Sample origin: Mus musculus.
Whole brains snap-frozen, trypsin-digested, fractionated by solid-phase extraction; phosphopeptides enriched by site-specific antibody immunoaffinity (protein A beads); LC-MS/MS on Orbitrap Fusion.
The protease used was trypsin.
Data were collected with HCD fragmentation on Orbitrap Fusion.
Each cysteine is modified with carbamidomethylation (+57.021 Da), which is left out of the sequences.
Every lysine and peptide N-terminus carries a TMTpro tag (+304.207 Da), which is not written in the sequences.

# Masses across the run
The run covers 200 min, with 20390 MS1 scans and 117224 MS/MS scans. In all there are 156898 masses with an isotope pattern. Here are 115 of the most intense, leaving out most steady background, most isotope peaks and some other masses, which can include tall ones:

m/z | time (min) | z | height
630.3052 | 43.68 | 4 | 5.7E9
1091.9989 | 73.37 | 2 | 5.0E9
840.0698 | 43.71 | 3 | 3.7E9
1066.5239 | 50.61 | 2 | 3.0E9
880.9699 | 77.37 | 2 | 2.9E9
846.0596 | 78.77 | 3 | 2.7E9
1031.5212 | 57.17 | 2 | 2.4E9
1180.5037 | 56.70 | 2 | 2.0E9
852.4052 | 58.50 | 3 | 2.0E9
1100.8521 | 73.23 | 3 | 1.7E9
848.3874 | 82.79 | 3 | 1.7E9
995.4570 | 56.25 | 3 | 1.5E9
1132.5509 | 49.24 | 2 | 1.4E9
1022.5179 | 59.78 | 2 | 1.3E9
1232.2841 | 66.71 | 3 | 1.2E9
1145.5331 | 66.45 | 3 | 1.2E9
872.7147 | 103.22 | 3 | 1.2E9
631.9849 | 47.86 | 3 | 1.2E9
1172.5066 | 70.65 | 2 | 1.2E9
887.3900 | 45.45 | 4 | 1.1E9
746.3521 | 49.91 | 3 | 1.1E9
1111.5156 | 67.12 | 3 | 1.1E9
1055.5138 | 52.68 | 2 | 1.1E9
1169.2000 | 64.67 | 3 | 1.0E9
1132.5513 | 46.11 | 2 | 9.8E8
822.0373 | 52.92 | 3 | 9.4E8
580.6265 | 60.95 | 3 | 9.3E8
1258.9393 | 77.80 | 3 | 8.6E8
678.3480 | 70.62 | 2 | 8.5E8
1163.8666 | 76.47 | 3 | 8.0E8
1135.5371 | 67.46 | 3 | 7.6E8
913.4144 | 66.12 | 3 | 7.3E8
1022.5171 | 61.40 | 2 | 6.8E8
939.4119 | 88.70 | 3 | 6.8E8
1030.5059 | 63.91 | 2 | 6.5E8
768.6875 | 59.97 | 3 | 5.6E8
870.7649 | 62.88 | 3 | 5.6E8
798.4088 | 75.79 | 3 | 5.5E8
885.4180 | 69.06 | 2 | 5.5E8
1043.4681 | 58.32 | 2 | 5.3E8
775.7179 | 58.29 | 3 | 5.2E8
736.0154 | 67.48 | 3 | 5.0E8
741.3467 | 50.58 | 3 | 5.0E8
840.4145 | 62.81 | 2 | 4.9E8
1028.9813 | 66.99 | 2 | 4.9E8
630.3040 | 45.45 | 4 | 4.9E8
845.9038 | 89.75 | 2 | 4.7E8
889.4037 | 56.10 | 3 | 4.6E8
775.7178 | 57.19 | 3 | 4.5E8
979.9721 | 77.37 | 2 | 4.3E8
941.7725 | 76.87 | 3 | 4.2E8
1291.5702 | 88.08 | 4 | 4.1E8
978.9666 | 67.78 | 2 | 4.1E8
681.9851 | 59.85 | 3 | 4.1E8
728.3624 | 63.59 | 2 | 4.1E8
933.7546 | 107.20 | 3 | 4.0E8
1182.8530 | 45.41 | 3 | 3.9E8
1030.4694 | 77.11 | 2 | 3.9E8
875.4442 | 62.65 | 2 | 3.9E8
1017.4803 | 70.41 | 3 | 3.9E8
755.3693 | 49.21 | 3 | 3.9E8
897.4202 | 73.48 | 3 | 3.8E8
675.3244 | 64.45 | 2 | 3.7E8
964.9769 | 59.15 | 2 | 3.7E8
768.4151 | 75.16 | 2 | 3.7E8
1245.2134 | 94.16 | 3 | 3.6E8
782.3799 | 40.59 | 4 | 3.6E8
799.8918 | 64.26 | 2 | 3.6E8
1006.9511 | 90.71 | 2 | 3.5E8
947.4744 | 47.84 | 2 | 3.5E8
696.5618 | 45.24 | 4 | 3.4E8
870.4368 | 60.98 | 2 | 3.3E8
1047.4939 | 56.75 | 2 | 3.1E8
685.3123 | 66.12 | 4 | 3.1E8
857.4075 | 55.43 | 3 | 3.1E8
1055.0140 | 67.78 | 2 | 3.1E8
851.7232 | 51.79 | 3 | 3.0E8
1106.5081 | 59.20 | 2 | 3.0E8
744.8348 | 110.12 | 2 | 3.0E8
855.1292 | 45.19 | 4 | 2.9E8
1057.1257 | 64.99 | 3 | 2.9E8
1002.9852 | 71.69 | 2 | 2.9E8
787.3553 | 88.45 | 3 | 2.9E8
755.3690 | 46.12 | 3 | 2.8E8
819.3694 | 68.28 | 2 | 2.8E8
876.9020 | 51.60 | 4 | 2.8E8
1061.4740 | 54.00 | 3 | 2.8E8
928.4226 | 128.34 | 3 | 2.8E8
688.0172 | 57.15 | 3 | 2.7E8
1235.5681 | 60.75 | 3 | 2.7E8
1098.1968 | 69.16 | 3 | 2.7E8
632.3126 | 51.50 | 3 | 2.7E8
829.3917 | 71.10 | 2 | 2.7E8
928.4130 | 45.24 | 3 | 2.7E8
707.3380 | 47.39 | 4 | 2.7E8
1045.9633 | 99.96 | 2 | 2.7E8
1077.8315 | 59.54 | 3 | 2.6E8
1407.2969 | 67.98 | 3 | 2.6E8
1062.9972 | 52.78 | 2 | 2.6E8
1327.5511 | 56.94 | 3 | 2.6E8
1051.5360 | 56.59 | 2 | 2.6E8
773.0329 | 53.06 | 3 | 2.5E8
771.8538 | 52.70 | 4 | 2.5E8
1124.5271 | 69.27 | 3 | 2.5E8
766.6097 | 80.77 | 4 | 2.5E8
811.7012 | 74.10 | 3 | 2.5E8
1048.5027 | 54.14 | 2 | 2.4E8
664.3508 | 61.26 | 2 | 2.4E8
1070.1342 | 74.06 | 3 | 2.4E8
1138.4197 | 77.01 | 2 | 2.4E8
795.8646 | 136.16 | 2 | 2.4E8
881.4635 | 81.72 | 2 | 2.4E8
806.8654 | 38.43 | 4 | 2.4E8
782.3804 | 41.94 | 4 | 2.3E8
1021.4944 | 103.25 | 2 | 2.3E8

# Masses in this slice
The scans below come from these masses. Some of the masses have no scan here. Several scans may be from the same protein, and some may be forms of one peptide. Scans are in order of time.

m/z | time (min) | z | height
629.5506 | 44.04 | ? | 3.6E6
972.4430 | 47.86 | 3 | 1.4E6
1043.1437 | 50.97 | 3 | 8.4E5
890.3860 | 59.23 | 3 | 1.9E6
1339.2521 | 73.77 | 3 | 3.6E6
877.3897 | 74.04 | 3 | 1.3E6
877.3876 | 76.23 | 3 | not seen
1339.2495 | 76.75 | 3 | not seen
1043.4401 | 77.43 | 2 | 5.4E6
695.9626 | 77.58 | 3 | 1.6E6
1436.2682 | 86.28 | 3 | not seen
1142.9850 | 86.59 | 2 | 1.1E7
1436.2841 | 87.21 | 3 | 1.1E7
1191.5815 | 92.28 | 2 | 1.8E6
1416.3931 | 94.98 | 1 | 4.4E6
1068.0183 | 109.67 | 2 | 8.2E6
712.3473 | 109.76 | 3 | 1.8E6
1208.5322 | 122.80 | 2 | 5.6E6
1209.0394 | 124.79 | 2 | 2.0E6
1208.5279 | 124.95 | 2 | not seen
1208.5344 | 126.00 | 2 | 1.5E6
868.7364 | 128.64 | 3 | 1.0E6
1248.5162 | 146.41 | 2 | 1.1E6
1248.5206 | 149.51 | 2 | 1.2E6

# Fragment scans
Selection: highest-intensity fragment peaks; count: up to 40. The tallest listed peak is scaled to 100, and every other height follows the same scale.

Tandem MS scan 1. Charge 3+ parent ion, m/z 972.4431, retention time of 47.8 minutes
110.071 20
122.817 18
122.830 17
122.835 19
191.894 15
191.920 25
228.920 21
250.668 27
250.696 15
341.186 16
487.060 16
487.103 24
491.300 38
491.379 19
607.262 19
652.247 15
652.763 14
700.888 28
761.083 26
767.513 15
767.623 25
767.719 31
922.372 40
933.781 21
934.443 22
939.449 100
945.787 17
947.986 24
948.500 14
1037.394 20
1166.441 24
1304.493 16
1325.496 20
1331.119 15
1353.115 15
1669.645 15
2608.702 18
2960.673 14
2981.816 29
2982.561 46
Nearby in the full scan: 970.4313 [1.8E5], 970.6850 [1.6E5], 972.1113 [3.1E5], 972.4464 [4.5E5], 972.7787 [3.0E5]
Interpretation: QRFPAQGS[+79.9663]IEIHEDGEEGCSQR at M+1 (90%)
Explained peaks:
* 110.071 = imm H
* 607.262 = y5+
* 652.247 = y11++
* 700.888 = b10-H3PO4++
* 922.372 = y8+
* 939.449 = b13++
* 947.986 = b14-H3PO4++
* 1037.394 = y9+
* 1166.441 = y10+

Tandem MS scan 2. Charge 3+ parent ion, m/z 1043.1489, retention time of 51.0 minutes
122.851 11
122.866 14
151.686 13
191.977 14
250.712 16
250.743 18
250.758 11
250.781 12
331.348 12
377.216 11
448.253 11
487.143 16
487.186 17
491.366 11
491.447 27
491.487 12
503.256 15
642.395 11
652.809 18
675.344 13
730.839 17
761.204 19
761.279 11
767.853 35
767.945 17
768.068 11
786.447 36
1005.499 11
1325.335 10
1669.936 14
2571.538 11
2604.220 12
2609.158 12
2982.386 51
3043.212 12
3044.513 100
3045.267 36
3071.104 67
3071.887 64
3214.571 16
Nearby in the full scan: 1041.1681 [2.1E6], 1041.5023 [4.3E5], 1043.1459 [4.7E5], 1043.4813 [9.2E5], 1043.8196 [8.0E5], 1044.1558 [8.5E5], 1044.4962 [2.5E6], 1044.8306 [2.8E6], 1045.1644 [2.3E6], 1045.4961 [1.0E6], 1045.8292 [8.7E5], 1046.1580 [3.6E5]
Interpretation: SLHEM[+15.9949]SPSDSS[+79.9663]PSPQDATSPQLATTR (55%) or SLHEM[+15.9949]SPSDS[+79.9663]SPSPQDATSPQLATTR (15%) or SLHEM[+15.9949]SPSDSSPSPQDATS[+79.9663]PQLATTR (10%)
Explained peaks for the first candidate:
* 377.216 = y3+
* 448.253 = y4+
* 503.256 = b6++
* 642.395 = b3+
* 652.809 = b9++
* 730.839 = b11-H3PO4++
* 786.447 = y7+
* 1005.499 = b6+

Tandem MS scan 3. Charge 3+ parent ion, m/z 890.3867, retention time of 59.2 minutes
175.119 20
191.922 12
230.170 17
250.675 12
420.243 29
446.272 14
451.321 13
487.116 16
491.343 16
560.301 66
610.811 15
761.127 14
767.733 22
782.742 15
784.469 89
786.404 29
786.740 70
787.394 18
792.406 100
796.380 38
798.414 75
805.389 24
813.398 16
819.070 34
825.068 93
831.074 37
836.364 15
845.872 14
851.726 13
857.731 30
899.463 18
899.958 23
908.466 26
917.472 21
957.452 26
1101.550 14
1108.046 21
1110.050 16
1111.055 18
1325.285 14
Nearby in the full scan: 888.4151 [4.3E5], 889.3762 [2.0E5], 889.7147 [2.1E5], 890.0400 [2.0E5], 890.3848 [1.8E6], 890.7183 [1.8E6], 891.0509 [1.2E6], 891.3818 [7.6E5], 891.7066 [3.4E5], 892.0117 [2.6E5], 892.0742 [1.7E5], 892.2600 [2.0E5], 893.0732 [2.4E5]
Interpretation: DAS[+79.9663]PGRGSHS[+79.9663]QSSS[+79.9663]PGALTLGR (15%) or DAS[+79.9663]PGRGSHSQSS[+79.9663]S[+79.9663]PGALTLGR (10%) or DAS[+79.9663]PGRGS[+79.9663]HSQSSS[+79.9663]PGALTLGR (10%) or DAS[+79.9663]PGRGSHSQS[+79.9663]SS[+79.9663]PGALTLGR (10%)
Explained peaks for the first candidate:
* 175.119 = y1+
* 420.243 = b1+
* 446.272 = y4+
* 560.301 = b3-H3PO4+
* 784.469 = y8+
* 857.731 = prec-H3PO4+++
* 957.452 = y19-H3PO4++

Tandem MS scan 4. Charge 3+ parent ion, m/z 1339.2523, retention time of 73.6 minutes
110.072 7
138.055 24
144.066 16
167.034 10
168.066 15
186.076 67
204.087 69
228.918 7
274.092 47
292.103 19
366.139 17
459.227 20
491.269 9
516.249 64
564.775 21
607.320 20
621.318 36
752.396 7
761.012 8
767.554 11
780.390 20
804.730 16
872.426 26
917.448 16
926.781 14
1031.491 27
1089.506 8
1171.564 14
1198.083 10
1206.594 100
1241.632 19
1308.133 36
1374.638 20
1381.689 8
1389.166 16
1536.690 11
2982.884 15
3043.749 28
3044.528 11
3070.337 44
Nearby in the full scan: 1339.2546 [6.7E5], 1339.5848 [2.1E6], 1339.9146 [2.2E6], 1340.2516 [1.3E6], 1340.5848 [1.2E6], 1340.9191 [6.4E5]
Interpretation: unknown

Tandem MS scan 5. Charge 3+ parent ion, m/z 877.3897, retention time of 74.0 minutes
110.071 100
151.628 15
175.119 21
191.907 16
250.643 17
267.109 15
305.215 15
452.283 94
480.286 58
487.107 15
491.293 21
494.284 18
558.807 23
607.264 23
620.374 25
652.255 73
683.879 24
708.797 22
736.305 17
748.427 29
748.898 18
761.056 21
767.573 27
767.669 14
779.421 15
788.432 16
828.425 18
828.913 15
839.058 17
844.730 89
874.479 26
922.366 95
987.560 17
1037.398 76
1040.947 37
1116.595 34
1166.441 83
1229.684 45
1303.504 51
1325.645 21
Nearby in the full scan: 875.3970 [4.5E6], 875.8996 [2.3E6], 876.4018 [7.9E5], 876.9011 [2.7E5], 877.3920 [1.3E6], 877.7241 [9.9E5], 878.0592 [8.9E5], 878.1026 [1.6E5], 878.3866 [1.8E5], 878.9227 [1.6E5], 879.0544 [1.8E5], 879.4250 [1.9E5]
Interpretation: FPAQGS[+79.9663]IEIHEDGEEGCSQR (99%)
Explained peaks:
* 110.071 = imm H
* 175.119 = y1+
* 267.109 = y4-NH3++
* 305.215 = cleaved tag
* 452.283 = b1+
* 607.264 = y5+
* 620.374 = b3+
* 652.255 = y11++
* 683.879 = b10-H3PO4++
* 708.797 = y12++
* 736.305 = y6+
* 748.427 = b4+
* 788.432 = b5-NH3+
* 844.730 = prec-H3PO4+++
* 874.479 = b6-H3PO4+
* 922.366 = y8+
* 987.560 = b7-H3PO4+
* 1037.398 = y9+
* 1116.595 = b8-H3PO4+
* 1166.441 = y10+
* 1229.684 = b9-H3PO4+
* 1303.504 = y11+

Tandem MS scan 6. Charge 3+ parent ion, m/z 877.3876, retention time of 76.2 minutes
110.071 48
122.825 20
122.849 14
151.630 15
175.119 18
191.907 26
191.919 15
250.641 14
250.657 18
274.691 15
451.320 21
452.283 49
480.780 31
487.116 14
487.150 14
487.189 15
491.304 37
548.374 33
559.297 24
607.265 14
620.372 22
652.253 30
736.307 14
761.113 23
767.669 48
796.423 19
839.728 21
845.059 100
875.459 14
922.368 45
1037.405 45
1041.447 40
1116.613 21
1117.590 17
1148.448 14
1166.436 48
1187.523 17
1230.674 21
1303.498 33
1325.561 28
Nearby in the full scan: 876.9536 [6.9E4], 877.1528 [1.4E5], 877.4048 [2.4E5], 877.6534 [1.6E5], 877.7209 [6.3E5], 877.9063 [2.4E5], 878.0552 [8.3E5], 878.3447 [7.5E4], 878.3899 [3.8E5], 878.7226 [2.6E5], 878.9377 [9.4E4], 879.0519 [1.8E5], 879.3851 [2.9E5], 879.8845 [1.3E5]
Same precursor as scan 5, but 2 min later. The peaks in common include that scan's y1+, y5+, y6+, y8+, y9+, y10+, y11+ and y11++.
Interpretation: FPAQGS[+79.9663]IEIHEDGEEGCSQR (99%)
Explained peaks:
* 110.071 = imm H
* 175.119 = y1+
* 452.283 = b1+
* 607.265 = y5+
* 620.372 = b3+
* 652.253 = y11++
* 736.307 = y6+
* 922.368 = y8+
* 1037.405 = y9+
* 1116.613 = b8-H3PO4+
* 1166.436 = y10+
* 1303.498 = y11+

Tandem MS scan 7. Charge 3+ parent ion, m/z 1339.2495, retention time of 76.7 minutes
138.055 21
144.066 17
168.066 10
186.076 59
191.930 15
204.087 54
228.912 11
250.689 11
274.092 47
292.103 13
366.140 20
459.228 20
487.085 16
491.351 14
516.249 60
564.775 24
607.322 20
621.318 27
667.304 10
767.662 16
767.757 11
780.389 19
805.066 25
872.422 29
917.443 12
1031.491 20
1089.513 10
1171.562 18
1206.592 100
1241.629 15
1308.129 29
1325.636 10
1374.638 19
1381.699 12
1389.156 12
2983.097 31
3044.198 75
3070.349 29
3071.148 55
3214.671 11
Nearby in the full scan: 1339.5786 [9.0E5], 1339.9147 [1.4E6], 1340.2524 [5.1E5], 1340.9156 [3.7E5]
Interpretation: no confident match

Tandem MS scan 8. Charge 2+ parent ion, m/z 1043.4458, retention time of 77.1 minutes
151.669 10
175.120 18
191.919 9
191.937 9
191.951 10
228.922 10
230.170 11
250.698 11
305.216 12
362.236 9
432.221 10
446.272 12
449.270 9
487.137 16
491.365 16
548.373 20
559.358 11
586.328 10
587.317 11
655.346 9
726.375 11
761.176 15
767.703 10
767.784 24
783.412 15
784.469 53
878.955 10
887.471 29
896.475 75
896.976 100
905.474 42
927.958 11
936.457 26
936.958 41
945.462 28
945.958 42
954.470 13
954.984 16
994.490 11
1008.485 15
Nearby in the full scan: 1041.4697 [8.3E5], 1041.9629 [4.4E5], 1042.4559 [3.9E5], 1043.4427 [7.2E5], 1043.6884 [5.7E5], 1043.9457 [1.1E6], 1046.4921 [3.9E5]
Interpretation: GSHS[+79.9663]QSS[+79.9663]S[+79.9663]PGALTLGR (45%) or GSHS[+79.9663]QS[+79.9663]SS[+79.9663]PGALTLGR (35%) or GSHSQS[+79.9663]S[+79.9663]S[+79.9663]PGALTLGR (10%) or GSHS[+79.9663]QS[+79.9663]S[+79.9663]SPGALTLGR (5%)
Explained peaks for the first candidate:
* 175.120 = y1+
* 305.216 = cleaved tag
* 362.236 = b1+
* 446.272 = y4+
* 449.270 = b2+
* 559.358 = y5+
* 586.328 = b3+
* 655.346 = b4-H3PO4+
* 783.412 = b5-H3PO4+
* 784.469 = y8+

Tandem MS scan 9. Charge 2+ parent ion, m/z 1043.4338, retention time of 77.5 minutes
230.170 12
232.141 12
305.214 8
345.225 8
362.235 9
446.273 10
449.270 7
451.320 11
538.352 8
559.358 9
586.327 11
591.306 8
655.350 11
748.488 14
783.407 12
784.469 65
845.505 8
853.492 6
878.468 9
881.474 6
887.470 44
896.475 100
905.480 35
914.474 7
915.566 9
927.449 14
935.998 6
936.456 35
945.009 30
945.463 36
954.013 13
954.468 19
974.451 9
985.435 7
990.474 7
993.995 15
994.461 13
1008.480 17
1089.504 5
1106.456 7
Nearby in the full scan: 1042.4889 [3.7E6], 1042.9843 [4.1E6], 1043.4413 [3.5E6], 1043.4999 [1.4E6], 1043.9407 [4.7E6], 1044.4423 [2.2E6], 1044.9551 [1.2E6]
Interpretation: GSHS[+79.9663]QSS[+79.9663]S[+79.9663]PGALTLGR (55%) or GSHS[+79.9663]QS[+79.9663]SS[+79.9663]PGALTLGR (25%) or GSHSQS[+79.9663]S[+79.9663]S[+79.9663]PGALTLGR (15%)
Explained peaks for the first candidate:
* 232.141 = y2+
* 305.214 = cleaved tag
* 345.225 = y3+
* 362.235 = b1+
* 446.273 = y4+
* 449.270 = b2+
* 559.358 = y5+
* 586.327 = b3+
* 655.350 = b4-H3PO4+
* 783.407 = b5-H3PO4+
* 784.469 = y8+
* 853.492 = y9-H3PO4+
* 994.461 = prec-H3PO4++

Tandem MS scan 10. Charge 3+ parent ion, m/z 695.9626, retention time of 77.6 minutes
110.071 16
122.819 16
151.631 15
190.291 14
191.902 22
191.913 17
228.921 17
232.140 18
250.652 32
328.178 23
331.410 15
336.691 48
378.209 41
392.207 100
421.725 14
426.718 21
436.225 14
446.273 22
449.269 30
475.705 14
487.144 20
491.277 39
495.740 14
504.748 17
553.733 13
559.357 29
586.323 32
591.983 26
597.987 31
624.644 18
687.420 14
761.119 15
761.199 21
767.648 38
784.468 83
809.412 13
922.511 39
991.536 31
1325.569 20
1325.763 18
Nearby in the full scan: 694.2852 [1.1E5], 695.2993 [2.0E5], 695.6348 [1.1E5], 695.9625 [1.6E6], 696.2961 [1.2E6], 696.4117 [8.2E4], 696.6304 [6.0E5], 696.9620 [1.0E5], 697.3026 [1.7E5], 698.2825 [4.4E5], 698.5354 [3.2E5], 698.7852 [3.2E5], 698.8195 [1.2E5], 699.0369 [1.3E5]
Interpretation: GSHS[+79.9663]QS[+79.9663]SS[+79.9663]PGALTLGR (70%) or GSHS[+79.9663]QSS[+79.9663]S[+79.9663]PGALTLGR (20%) or GSHS[+79.9663]QS[+79.9663]S[+79.9663]SPGALTLGR (10%)
Explained peaks for the first candidate:
* 110.071 = imm H
* 232.140 = y2+
* 328.178 = b4-H3PO4++
* 392.207 = b5-H3PO4++
* 446.273 = y4+
* 449.269 = b2+
* 475.705 = b6-H3PO4++
* 559.357 = y5+
* 586.323 = b3+
* 687.420 = y7+
* 784.468 = y8+

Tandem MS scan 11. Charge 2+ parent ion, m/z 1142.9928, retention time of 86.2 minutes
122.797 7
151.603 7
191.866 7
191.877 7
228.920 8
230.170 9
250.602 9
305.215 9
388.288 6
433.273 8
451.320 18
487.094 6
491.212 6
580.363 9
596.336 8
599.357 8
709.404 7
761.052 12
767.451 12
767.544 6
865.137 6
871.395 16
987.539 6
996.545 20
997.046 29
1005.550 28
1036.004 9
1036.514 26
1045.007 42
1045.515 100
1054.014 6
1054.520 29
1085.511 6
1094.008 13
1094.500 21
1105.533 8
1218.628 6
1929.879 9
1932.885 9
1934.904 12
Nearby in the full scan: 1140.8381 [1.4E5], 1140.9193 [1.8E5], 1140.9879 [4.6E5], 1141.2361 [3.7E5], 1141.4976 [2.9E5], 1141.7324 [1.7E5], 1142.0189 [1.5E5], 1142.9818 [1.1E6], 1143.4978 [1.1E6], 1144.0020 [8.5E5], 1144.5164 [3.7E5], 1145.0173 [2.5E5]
Interpretation: GAYCDLS[+79.9663]S[+79.9663]EEEEK (99%)
Explained peaks:
* 305.215 = cleaved tag
* 433.273 = b2+
* 451.320 = y1+
* 580.363 = y2+
* 596.336 = b3+
* 709.404 = y3+
* 871.395 = b5+
* 1036.514 = y6-H3PO4+

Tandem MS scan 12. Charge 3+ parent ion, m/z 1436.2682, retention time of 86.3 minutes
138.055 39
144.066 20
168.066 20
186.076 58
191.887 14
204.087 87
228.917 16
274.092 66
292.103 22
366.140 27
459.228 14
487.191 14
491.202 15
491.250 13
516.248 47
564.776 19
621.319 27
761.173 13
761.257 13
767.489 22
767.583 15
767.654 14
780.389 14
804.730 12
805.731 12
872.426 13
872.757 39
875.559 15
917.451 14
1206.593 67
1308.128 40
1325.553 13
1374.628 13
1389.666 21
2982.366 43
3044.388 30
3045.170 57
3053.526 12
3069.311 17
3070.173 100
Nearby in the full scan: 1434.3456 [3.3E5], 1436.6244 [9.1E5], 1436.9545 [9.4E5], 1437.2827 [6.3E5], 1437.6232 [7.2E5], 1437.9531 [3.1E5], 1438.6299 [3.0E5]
Interpretation: no confident match

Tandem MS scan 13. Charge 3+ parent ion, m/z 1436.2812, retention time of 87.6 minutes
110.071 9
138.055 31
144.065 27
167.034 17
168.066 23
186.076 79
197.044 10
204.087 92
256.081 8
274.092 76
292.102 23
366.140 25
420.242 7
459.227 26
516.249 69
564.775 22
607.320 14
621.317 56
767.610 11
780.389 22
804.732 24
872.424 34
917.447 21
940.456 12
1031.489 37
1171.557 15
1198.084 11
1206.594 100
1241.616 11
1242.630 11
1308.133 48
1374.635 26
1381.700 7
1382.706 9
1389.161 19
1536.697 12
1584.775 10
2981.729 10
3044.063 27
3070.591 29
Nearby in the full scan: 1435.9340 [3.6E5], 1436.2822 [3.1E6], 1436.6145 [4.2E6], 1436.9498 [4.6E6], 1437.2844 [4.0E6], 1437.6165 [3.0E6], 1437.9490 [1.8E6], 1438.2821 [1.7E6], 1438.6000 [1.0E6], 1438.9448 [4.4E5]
Interpretation: unknown

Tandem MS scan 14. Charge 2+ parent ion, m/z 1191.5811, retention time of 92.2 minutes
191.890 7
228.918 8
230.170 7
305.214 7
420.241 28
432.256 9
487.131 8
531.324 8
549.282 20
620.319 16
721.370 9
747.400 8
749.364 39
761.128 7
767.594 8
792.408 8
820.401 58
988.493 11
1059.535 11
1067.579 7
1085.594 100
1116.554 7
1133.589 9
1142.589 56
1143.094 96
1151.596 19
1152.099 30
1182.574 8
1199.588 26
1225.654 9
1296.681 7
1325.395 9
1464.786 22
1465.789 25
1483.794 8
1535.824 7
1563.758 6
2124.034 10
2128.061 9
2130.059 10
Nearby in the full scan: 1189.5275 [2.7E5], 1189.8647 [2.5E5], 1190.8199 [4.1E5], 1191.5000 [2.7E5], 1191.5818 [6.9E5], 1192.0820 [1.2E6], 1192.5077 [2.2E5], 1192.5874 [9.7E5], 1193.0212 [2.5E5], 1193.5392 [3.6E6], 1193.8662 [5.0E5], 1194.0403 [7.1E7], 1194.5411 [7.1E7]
Interpretation: DEAEAPAAGT[+79.9663]PQLSEVSLGR (99%)
Explained peaks:
* 305.214 = cleaved tag
* 420.241 = b1+
* 432.256 = y4+
* 531.324 = y5+
* 549.282 = b2+
* 620.319 = b3+
* 721.370 = a4+
* 747.400 = y7+
* 749.364 = b4+
* 792.408 = a5+
* 820.401 = b5+
* 988.493 = b7+
* 1059.535 = b8+
* 1067.579 = y10-H2O+
* 1085.594 = y10+
* 1116.554 = b9+
* 1142.589 = prec-H3PO4++
* 1143.094 = prec-H3PO4++ M+1
* 1182.574 = prec-H2O++
* 1199.588 = b10-H3PO4+
* 1225.654 = y12-H3PO4+
* 1296.681 = y13-H3PO4+
* 1464.786 = y15-H3PO4+
* 1465.789 = y15-H3PO4+ M+1
* 1535.824 = y16-H3PO4+

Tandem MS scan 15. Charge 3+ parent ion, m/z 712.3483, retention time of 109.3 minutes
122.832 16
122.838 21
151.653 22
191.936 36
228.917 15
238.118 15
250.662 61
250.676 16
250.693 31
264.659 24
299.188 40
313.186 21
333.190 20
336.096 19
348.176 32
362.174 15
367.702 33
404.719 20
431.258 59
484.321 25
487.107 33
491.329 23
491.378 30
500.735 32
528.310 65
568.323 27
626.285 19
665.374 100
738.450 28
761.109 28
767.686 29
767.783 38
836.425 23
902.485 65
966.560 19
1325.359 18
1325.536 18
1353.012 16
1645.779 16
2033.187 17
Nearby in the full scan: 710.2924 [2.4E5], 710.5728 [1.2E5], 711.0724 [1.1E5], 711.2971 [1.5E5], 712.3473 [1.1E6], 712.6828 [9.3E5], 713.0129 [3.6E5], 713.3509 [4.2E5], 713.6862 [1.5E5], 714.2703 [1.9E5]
Interpretation: GS[+79.9663]PPLLDAPAS[+79.9663]PPQAPR (99%)
Explained peaks:
* 333.190 = y6++
* 336.096 = int(PAS[+79.9663])
* 367.702 = y7-H3PO4++
* 431.258 = b2-H3PO4+
* 500.735 = y9++
* 528.310 = b3-H3PO4+
* 568.323 = y5+
* 626.285 = b3+
* 665.374 = y6+
* 738.450 = b5-H3PO4+
* 836.425 = b5+
* 902.485 = y9-H3PO4+
* 966.560 = b7-H3PO4+

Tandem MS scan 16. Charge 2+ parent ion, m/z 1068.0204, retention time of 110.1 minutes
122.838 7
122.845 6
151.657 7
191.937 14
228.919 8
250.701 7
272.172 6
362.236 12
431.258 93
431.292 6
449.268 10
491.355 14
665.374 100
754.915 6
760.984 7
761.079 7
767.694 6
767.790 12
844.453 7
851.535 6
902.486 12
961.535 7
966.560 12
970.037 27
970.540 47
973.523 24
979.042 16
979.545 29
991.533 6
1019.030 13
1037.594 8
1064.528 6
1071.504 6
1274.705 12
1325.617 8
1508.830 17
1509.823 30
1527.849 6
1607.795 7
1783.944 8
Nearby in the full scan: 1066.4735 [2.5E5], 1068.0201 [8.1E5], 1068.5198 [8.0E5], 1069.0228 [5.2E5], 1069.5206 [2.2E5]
Interpretation: GS[+79.9663]PPLLDAPAS[+79.9663]PPQAPR (90%)
Explained peaks:
* 272.172 = y2+
* 362.236 = b1+
* 431.258 = b2-H3PO4+
* 665.374 = y6+
* 754.915 = y15-H3PO4++
* 851.535 = b6-H3PO4+
* 902.486 = y9-H3PO4+
* 966.560 = b7-H3PO4+
* 973.523 = y10-H3PO4+
* 1019.030 = prec-H3PO4++
* 1037.594 = b8-H3PO4+
* 1064.528 = b7+
* 1071.504 = y10+
* 1508.830 = y15-H3PO4+
* 1509.823 = y15-H3PO4+ M+1

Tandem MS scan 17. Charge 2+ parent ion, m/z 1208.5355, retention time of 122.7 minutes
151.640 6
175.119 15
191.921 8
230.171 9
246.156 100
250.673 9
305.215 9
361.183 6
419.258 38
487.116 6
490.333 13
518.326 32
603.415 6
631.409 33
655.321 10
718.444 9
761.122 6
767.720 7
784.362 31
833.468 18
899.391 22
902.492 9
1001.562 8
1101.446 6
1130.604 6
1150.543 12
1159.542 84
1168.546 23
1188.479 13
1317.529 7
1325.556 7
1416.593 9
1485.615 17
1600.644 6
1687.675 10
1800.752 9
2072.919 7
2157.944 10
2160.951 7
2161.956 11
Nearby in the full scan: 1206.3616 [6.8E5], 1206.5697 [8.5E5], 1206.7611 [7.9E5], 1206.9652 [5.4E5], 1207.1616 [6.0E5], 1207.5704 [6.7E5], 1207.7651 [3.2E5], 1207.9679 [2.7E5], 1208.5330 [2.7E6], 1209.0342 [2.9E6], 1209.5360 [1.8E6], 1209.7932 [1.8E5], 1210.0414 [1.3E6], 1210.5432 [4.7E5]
Interpretation: NVLSDS[+79.9663]VESSDDEFFDAR (99%)
Explained peaks:
* 175.119 = y1+
* 246.156 = y2+
* 305.215 = cleaved tag
* 361.183 = y3+
* 419.258 = b1+
* 490.333 = a2+
* 518.326 = b2+
* 603.415 = a3+
* 631.409 = b3+
* 655.321 = y5+
* 718.444 = b4+
* 784.362 = y6+
* 833.468 = b5+
* 899.391 = y7+
* 902.492 = b6-H3PO4+
* 1001.562 = b7-H3PO4+
* 1101.446 = y9+
* 1130.604 = b8-H3PO4+
* 1159.542 = prec-H3PO4++
* 1188.479 = y10+
* 1317.529 = y11+
* 1416.593 = y12+
* 1485.615 = y13-H3PO4+
* 1600.644 = y14-H3PO4+
* 1687.675 = y15-H3PO4+
* 1800.752 = y16-H3PO4+
* 2072.919 = b16-H3PO4+

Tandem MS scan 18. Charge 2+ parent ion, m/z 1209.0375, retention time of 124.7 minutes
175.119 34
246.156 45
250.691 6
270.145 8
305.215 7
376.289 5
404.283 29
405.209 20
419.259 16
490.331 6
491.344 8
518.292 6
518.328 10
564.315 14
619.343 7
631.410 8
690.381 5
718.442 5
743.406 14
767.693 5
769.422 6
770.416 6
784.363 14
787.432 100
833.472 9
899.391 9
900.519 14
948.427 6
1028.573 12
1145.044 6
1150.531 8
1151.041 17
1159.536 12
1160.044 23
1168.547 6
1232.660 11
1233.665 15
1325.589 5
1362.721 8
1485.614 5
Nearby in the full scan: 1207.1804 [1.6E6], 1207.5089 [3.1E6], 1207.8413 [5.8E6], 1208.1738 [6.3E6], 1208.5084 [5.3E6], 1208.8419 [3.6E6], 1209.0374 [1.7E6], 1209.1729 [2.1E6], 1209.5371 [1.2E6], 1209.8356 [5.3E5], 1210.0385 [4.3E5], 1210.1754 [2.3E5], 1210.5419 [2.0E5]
Interpretation: NVLSDS[+79.9663]VESSDDEFFDAR at M+1 (45%) or NVLSDSVES[+79.9663]SDDEFFDAR at M+1 (30%) or NVLSDSVESS[+79.9663]DDEFFDAR at M+1 (25%)
Explained peaks for the first candidate:
* 175.119 = y1+
* 246.156 = y2+
* 305.215 = cleaved tag
* 419.259 = b1+
* 490.331 = a2+
* 518.328 = b2+
* 631.410 = b3+
* 718.442 = b4+
* 784.363 = y6+
* 833.472 = b5+
* 899.391 = y7+
* 1159.536 = prec-H3PO4++
* 1160.044 = prec-H3PO4++ M+1
* 1485.614 = y13-H3PO4+

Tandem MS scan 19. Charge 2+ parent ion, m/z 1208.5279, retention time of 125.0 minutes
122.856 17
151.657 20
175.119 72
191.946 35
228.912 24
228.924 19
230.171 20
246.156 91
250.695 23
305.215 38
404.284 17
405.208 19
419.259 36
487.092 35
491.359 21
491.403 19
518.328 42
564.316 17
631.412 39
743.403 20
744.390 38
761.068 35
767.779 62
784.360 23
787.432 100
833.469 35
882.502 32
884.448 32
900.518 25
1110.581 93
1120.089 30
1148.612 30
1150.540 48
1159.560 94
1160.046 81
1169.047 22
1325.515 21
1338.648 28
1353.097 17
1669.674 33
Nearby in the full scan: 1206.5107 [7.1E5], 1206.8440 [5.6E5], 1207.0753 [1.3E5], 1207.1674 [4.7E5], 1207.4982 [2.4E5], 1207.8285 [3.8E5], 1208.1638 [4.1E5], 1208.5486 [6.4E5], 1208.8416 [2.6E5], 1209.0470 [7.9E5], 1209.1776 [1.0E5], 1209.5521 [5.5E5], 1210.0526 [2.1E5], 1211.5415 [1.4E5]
Interpretation: NVLSDSVESS[+79.9663]DDEFFDAR (50%) or NVLSDSVES[+79.9663]SDDEFFDAR (35%) or NVLSDS[+79.9663]VESSDDEFFDAR (5%)
Explained peaks for the first candidate:
* 175.119 = y1+
* 246.156 = y2+
* 305.215 = cleaved tag
* 419.259 = b1+
* 518.328 = b2+
* 631.412 = b3+
* 784.360 = y6+
* 833.469 = b5+
* 1148.612 = b8+

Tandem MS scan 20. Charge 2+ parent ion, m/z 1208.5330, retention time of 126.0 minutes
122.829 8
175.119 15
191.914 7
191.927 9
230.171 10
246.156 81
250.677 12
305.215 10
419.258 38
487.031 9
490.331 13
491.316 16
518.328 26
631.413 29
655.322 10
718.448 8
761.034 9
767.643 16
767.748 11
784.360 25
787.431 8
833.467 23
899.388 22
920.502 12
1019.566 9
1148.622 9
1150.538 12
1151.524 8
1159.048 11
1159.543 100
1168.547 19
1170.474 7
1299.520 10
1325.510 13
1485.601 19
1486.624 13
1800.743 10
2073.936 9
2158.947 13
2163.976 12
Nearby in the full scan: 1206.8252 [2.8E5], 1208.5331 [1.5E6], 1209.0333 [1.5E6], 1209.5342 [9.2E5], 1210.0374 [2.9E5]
The same precursor as scan 17, but 3 min later. A modification may sit on another residue here, which would move the fragments between the two sites. Shared peaks include scan 17's b3+, b4+, b5+, y1+, y2+, y5+, y6+ and y7+.
Interpretation: NVLSDSVESS[+79.9663]DDEFFDAR (55%) or NVLSDSVES[+79.9663]SDDEFFDAR (40%)
Explained peaks for the first candidate:
* 175.119 = y1+
* 246.156 = y2+
* 305.215 = cleaved tag
* 419.258 = b1+
* 490.331 = a2+
* 518.328 = b2+
* 631.413 = b3+
* 655.322 = y5+
* 718.448 = b4+
* 784.360 = y6+
* 833.467 = b5+
* 899.388 = y7+
* 920.502 = b6+
* 1019.566 = b7+
* 1148.622 = b8+
* 1159.543 = prec-H3PO4++
* 1170.474 = y10-H3PO4+
* 1299.520 = y11-H3PO4+
* 1485.601 = y13-H3PO4+
* 1800.743 = y16-H3PO4+

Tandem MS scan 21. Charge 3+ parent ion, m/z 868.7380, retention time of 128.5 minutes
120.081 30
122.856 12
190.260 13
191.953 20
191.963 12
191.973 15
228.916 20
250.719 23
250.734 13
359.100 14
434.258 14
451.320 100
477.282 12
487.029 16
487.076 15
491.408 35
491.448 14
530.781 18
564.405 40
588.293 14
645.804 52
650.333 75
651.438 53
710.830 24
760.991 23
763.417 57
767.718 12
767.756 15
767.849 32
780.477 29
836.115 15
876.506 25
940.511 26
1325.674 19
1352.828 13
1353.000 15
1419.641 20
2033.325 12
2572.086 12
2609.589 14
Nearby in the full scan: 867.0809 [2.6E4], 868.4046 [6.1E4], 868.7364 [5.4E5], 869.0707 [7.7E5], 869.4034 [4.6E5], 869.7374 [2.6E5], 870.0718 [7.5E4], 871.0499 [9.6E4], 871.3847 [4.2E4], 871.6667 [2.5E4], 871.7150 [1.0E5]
Interpretation: ETDILS[+79.9663]DDDEFCESLK (99%)
Explained peaks:
* 120.081 = imm F
* 434.258 = b1+
* 451.320 = y1+
* 564.405 = y2+
* 650.333 = b3+
* 651.438 = y3+
* 763.417 = b4+
* 780.477 = y4+
* 876.506 = b5+
* 940.511 = y5+
* 1419.641 = b10-H3PO4+

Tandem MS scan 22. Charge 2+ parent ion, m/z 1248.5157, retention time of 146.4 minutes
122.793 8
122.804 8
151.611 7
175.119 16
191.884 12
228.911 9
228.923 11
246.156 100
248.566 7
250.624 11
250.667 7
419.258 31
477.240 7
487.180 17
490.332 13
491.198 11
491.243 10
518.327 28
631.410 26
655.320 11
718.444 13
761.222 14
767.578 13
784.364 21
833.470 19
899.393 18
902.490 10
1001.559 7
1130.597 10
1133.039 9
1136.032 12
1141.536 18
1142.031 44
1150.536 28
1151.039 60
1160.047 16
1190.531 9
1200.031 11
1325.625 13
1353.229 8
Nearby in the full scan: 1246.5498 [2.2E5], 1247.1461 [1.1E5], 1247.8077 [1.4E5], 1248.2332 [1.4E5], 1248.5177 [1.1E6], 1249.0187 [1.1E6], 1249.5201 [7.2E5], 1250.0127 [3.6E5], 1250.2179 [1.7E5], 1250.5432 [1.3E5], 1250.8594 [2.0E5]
Interpretation: NVLSDS[+79.9663]VESS[+79.9663]DDEFFDAR (50%) or NVLSDS[+79.9663]VES[+79.9663]SDDEFFDAR (45%)
Explained peaks for the first candidate:
* 175.119 = y1+
* 246.156 = y2+
* 419.258 = b1+
* 490.332 = a2+
* 518.327 = b2+
* 631.410 = b3+
* 655.320 = y5+
* 718.444 = b4+
* 784.364 = y6+
* 833.470 = b5+
* 899.393 = y7+
* 902.490 = b6-H3PO4+
* 1001.559 = b7-H3PO4+
* 1130.597 = b8-H3PO4+

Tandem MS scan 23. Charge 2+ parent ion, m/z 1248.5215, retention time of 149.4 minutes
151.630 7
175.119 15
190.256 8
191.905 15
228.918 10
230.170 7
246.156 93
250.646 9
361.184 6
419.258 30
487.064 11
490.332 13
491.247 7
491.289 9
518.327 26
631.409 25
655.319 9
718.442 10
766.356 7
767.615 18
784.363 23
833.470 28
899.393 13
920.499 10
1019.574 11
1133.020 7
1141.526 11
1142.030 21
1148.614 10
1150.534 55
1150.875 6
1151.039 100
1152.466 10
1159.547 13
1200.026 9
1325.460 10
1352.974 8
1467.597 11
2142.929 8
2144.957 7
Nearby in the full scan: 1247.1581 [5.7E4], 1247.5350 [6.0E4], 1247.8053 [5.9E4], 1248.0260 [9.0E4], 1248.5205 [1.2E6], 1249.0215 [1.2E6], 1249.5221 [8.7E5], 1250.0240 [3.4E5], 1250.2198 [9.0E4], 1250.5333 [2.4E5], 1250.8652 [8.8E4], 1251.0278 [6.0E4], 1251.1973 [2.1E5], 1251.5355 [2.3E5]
Relative to scan 17, this peptide measures about 79.97 Da heavier. Shared peaks include scan 17's b4+, b5+, y1+, y2+, y3+, y5+, y6+ and y7+.
Interpretation: NVLSDSVES[+79.9663]S[+79.9663]DDEFFDAR (99%)
Explained peaks:
* 175.119 = y1+
* 246.156 = y2+
* 361.184 = y3+
* 419.258 = b1+
* 490.332 = a2+
* 518.327 = b2+
* 631.409 = b3+
* 655.319 = y5+
* 718.442 = b4+
* 766.356 = y6-H2O+
* 784.363 = y6+
* 833.470 = b5+
* 899.393 = y7+
* 920.499 = b6+
* 1019.574 = b7+
* 1148.614 = b8+

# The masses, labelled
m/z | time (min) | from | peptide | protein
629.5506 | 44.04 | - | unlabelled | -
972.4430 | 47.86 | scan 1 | QRFPAQGS[+79.9663]IEIHEDGEEGCSQR at M+1 | Pitpnm3
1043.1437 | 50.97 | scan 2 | SLHEM[+15.9949]SPSDSS[+79.9663]PSPQDATSPQLATTR (site uncertain) | Tiam1
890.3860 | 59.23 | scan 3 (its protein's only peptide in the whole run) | DAS[+79.9663]PGRGSHS[+79.9663]QSSS[+79.9663]PGALTLGR (only a guess) | Syn1, if the peptide is right (rests on one peptide)
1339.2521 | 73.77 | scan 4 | unlabelled | -
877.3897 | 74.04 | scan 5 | FPAQGS[+79.9663]IEIHEDGEEGCSQR | Pitpnm3
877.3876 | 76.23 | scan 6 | FPAQGS[+79.9663]IEIHEDGEEGCSQR | Pitpnm3
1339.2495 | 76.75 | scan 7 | unlabelled | -
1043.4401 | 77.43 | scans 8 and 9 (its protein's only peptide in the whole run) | GSHS[+79.9663]QSS[+79.9663]S[+79.9663]PGALTLGR (site uncertain) | Syn1 (rests on one peptide)
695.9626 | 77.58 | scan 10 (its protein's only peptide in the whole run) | GSHS[+79.9663]QS[+79.9663]SS[+79.9663]PGALTLGR (site uncertain) | Syn1 (rests on one peptide)
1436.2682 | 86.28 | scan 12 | unlabelled | -
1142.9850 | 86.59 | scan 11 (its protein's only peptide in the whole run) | GAYCDLS[+79.9663]S[+79.9663]EEEEK | Rnf113a2 (rests on one peptide)
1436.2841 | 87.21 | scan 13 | unlabelled | -
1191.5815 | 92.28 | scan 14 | DEAEAPAAGT[+79.9663]PQLSEVSLGR | Pitpnm3
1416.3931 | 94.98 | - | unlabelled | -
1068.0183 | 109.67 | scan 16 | GS[+79.9663]PPLLDAPAS[+79.9663]PPQAPR | Pitpnm3
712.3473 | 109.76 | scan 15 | GS[+79.9663]PPLLDAPAS[+79.9663]PPQAPR | Pitpnm3
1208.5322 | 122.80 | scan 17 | NVLSDS[+79.9663]VESSDDEFFDAR | Pitpnm3
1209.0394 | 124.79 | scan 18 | NVLSDS[+79.9663]VESSDDEFFDAR at M+1 (site uncertain) | Pitpnm3
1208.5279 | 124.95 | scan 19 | NVLSDSVESS[+79.9663]DDEFFDAR (site uncertain) | Pitpnm3
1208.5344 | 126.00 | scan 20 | NVLSDSVESS[+79.9663]DDEFFDAR (site uncertain) | Pitpnm3
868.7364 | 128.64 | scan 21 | ETDILS[+79.9663]DDDEFCESLK | Tiam1
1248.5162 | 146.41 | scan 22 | NVLSDS[+79.9663]VESS[+79.9663]DDEFFDAR (site uncertain) | Pitpnm3
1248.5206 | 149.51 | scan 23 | NVLSDSVES[+79.9663]S[+79.9663]DDEFFDAR | Pitpnm3

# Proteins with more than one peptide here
- Scans 1, 5, 6, 14, 15, 16, 17, 18, 19, 20, 22 and 23: 5 peptides of Membrane-associated phosphatidylinositol transfer protein 3 (Pitpnm3, Q3UHE1). These scans cover residues 22-39, 102-123, 370-389 and 494-510 of its 974 residues.
- Scans 2 and 21: 2 peptides of Rho guanine nucleotide exchange factor TIAM1 (Tiam1, Q60610). These scans cover residues 1008-1033 and 1501-1516 of its 1591 residues.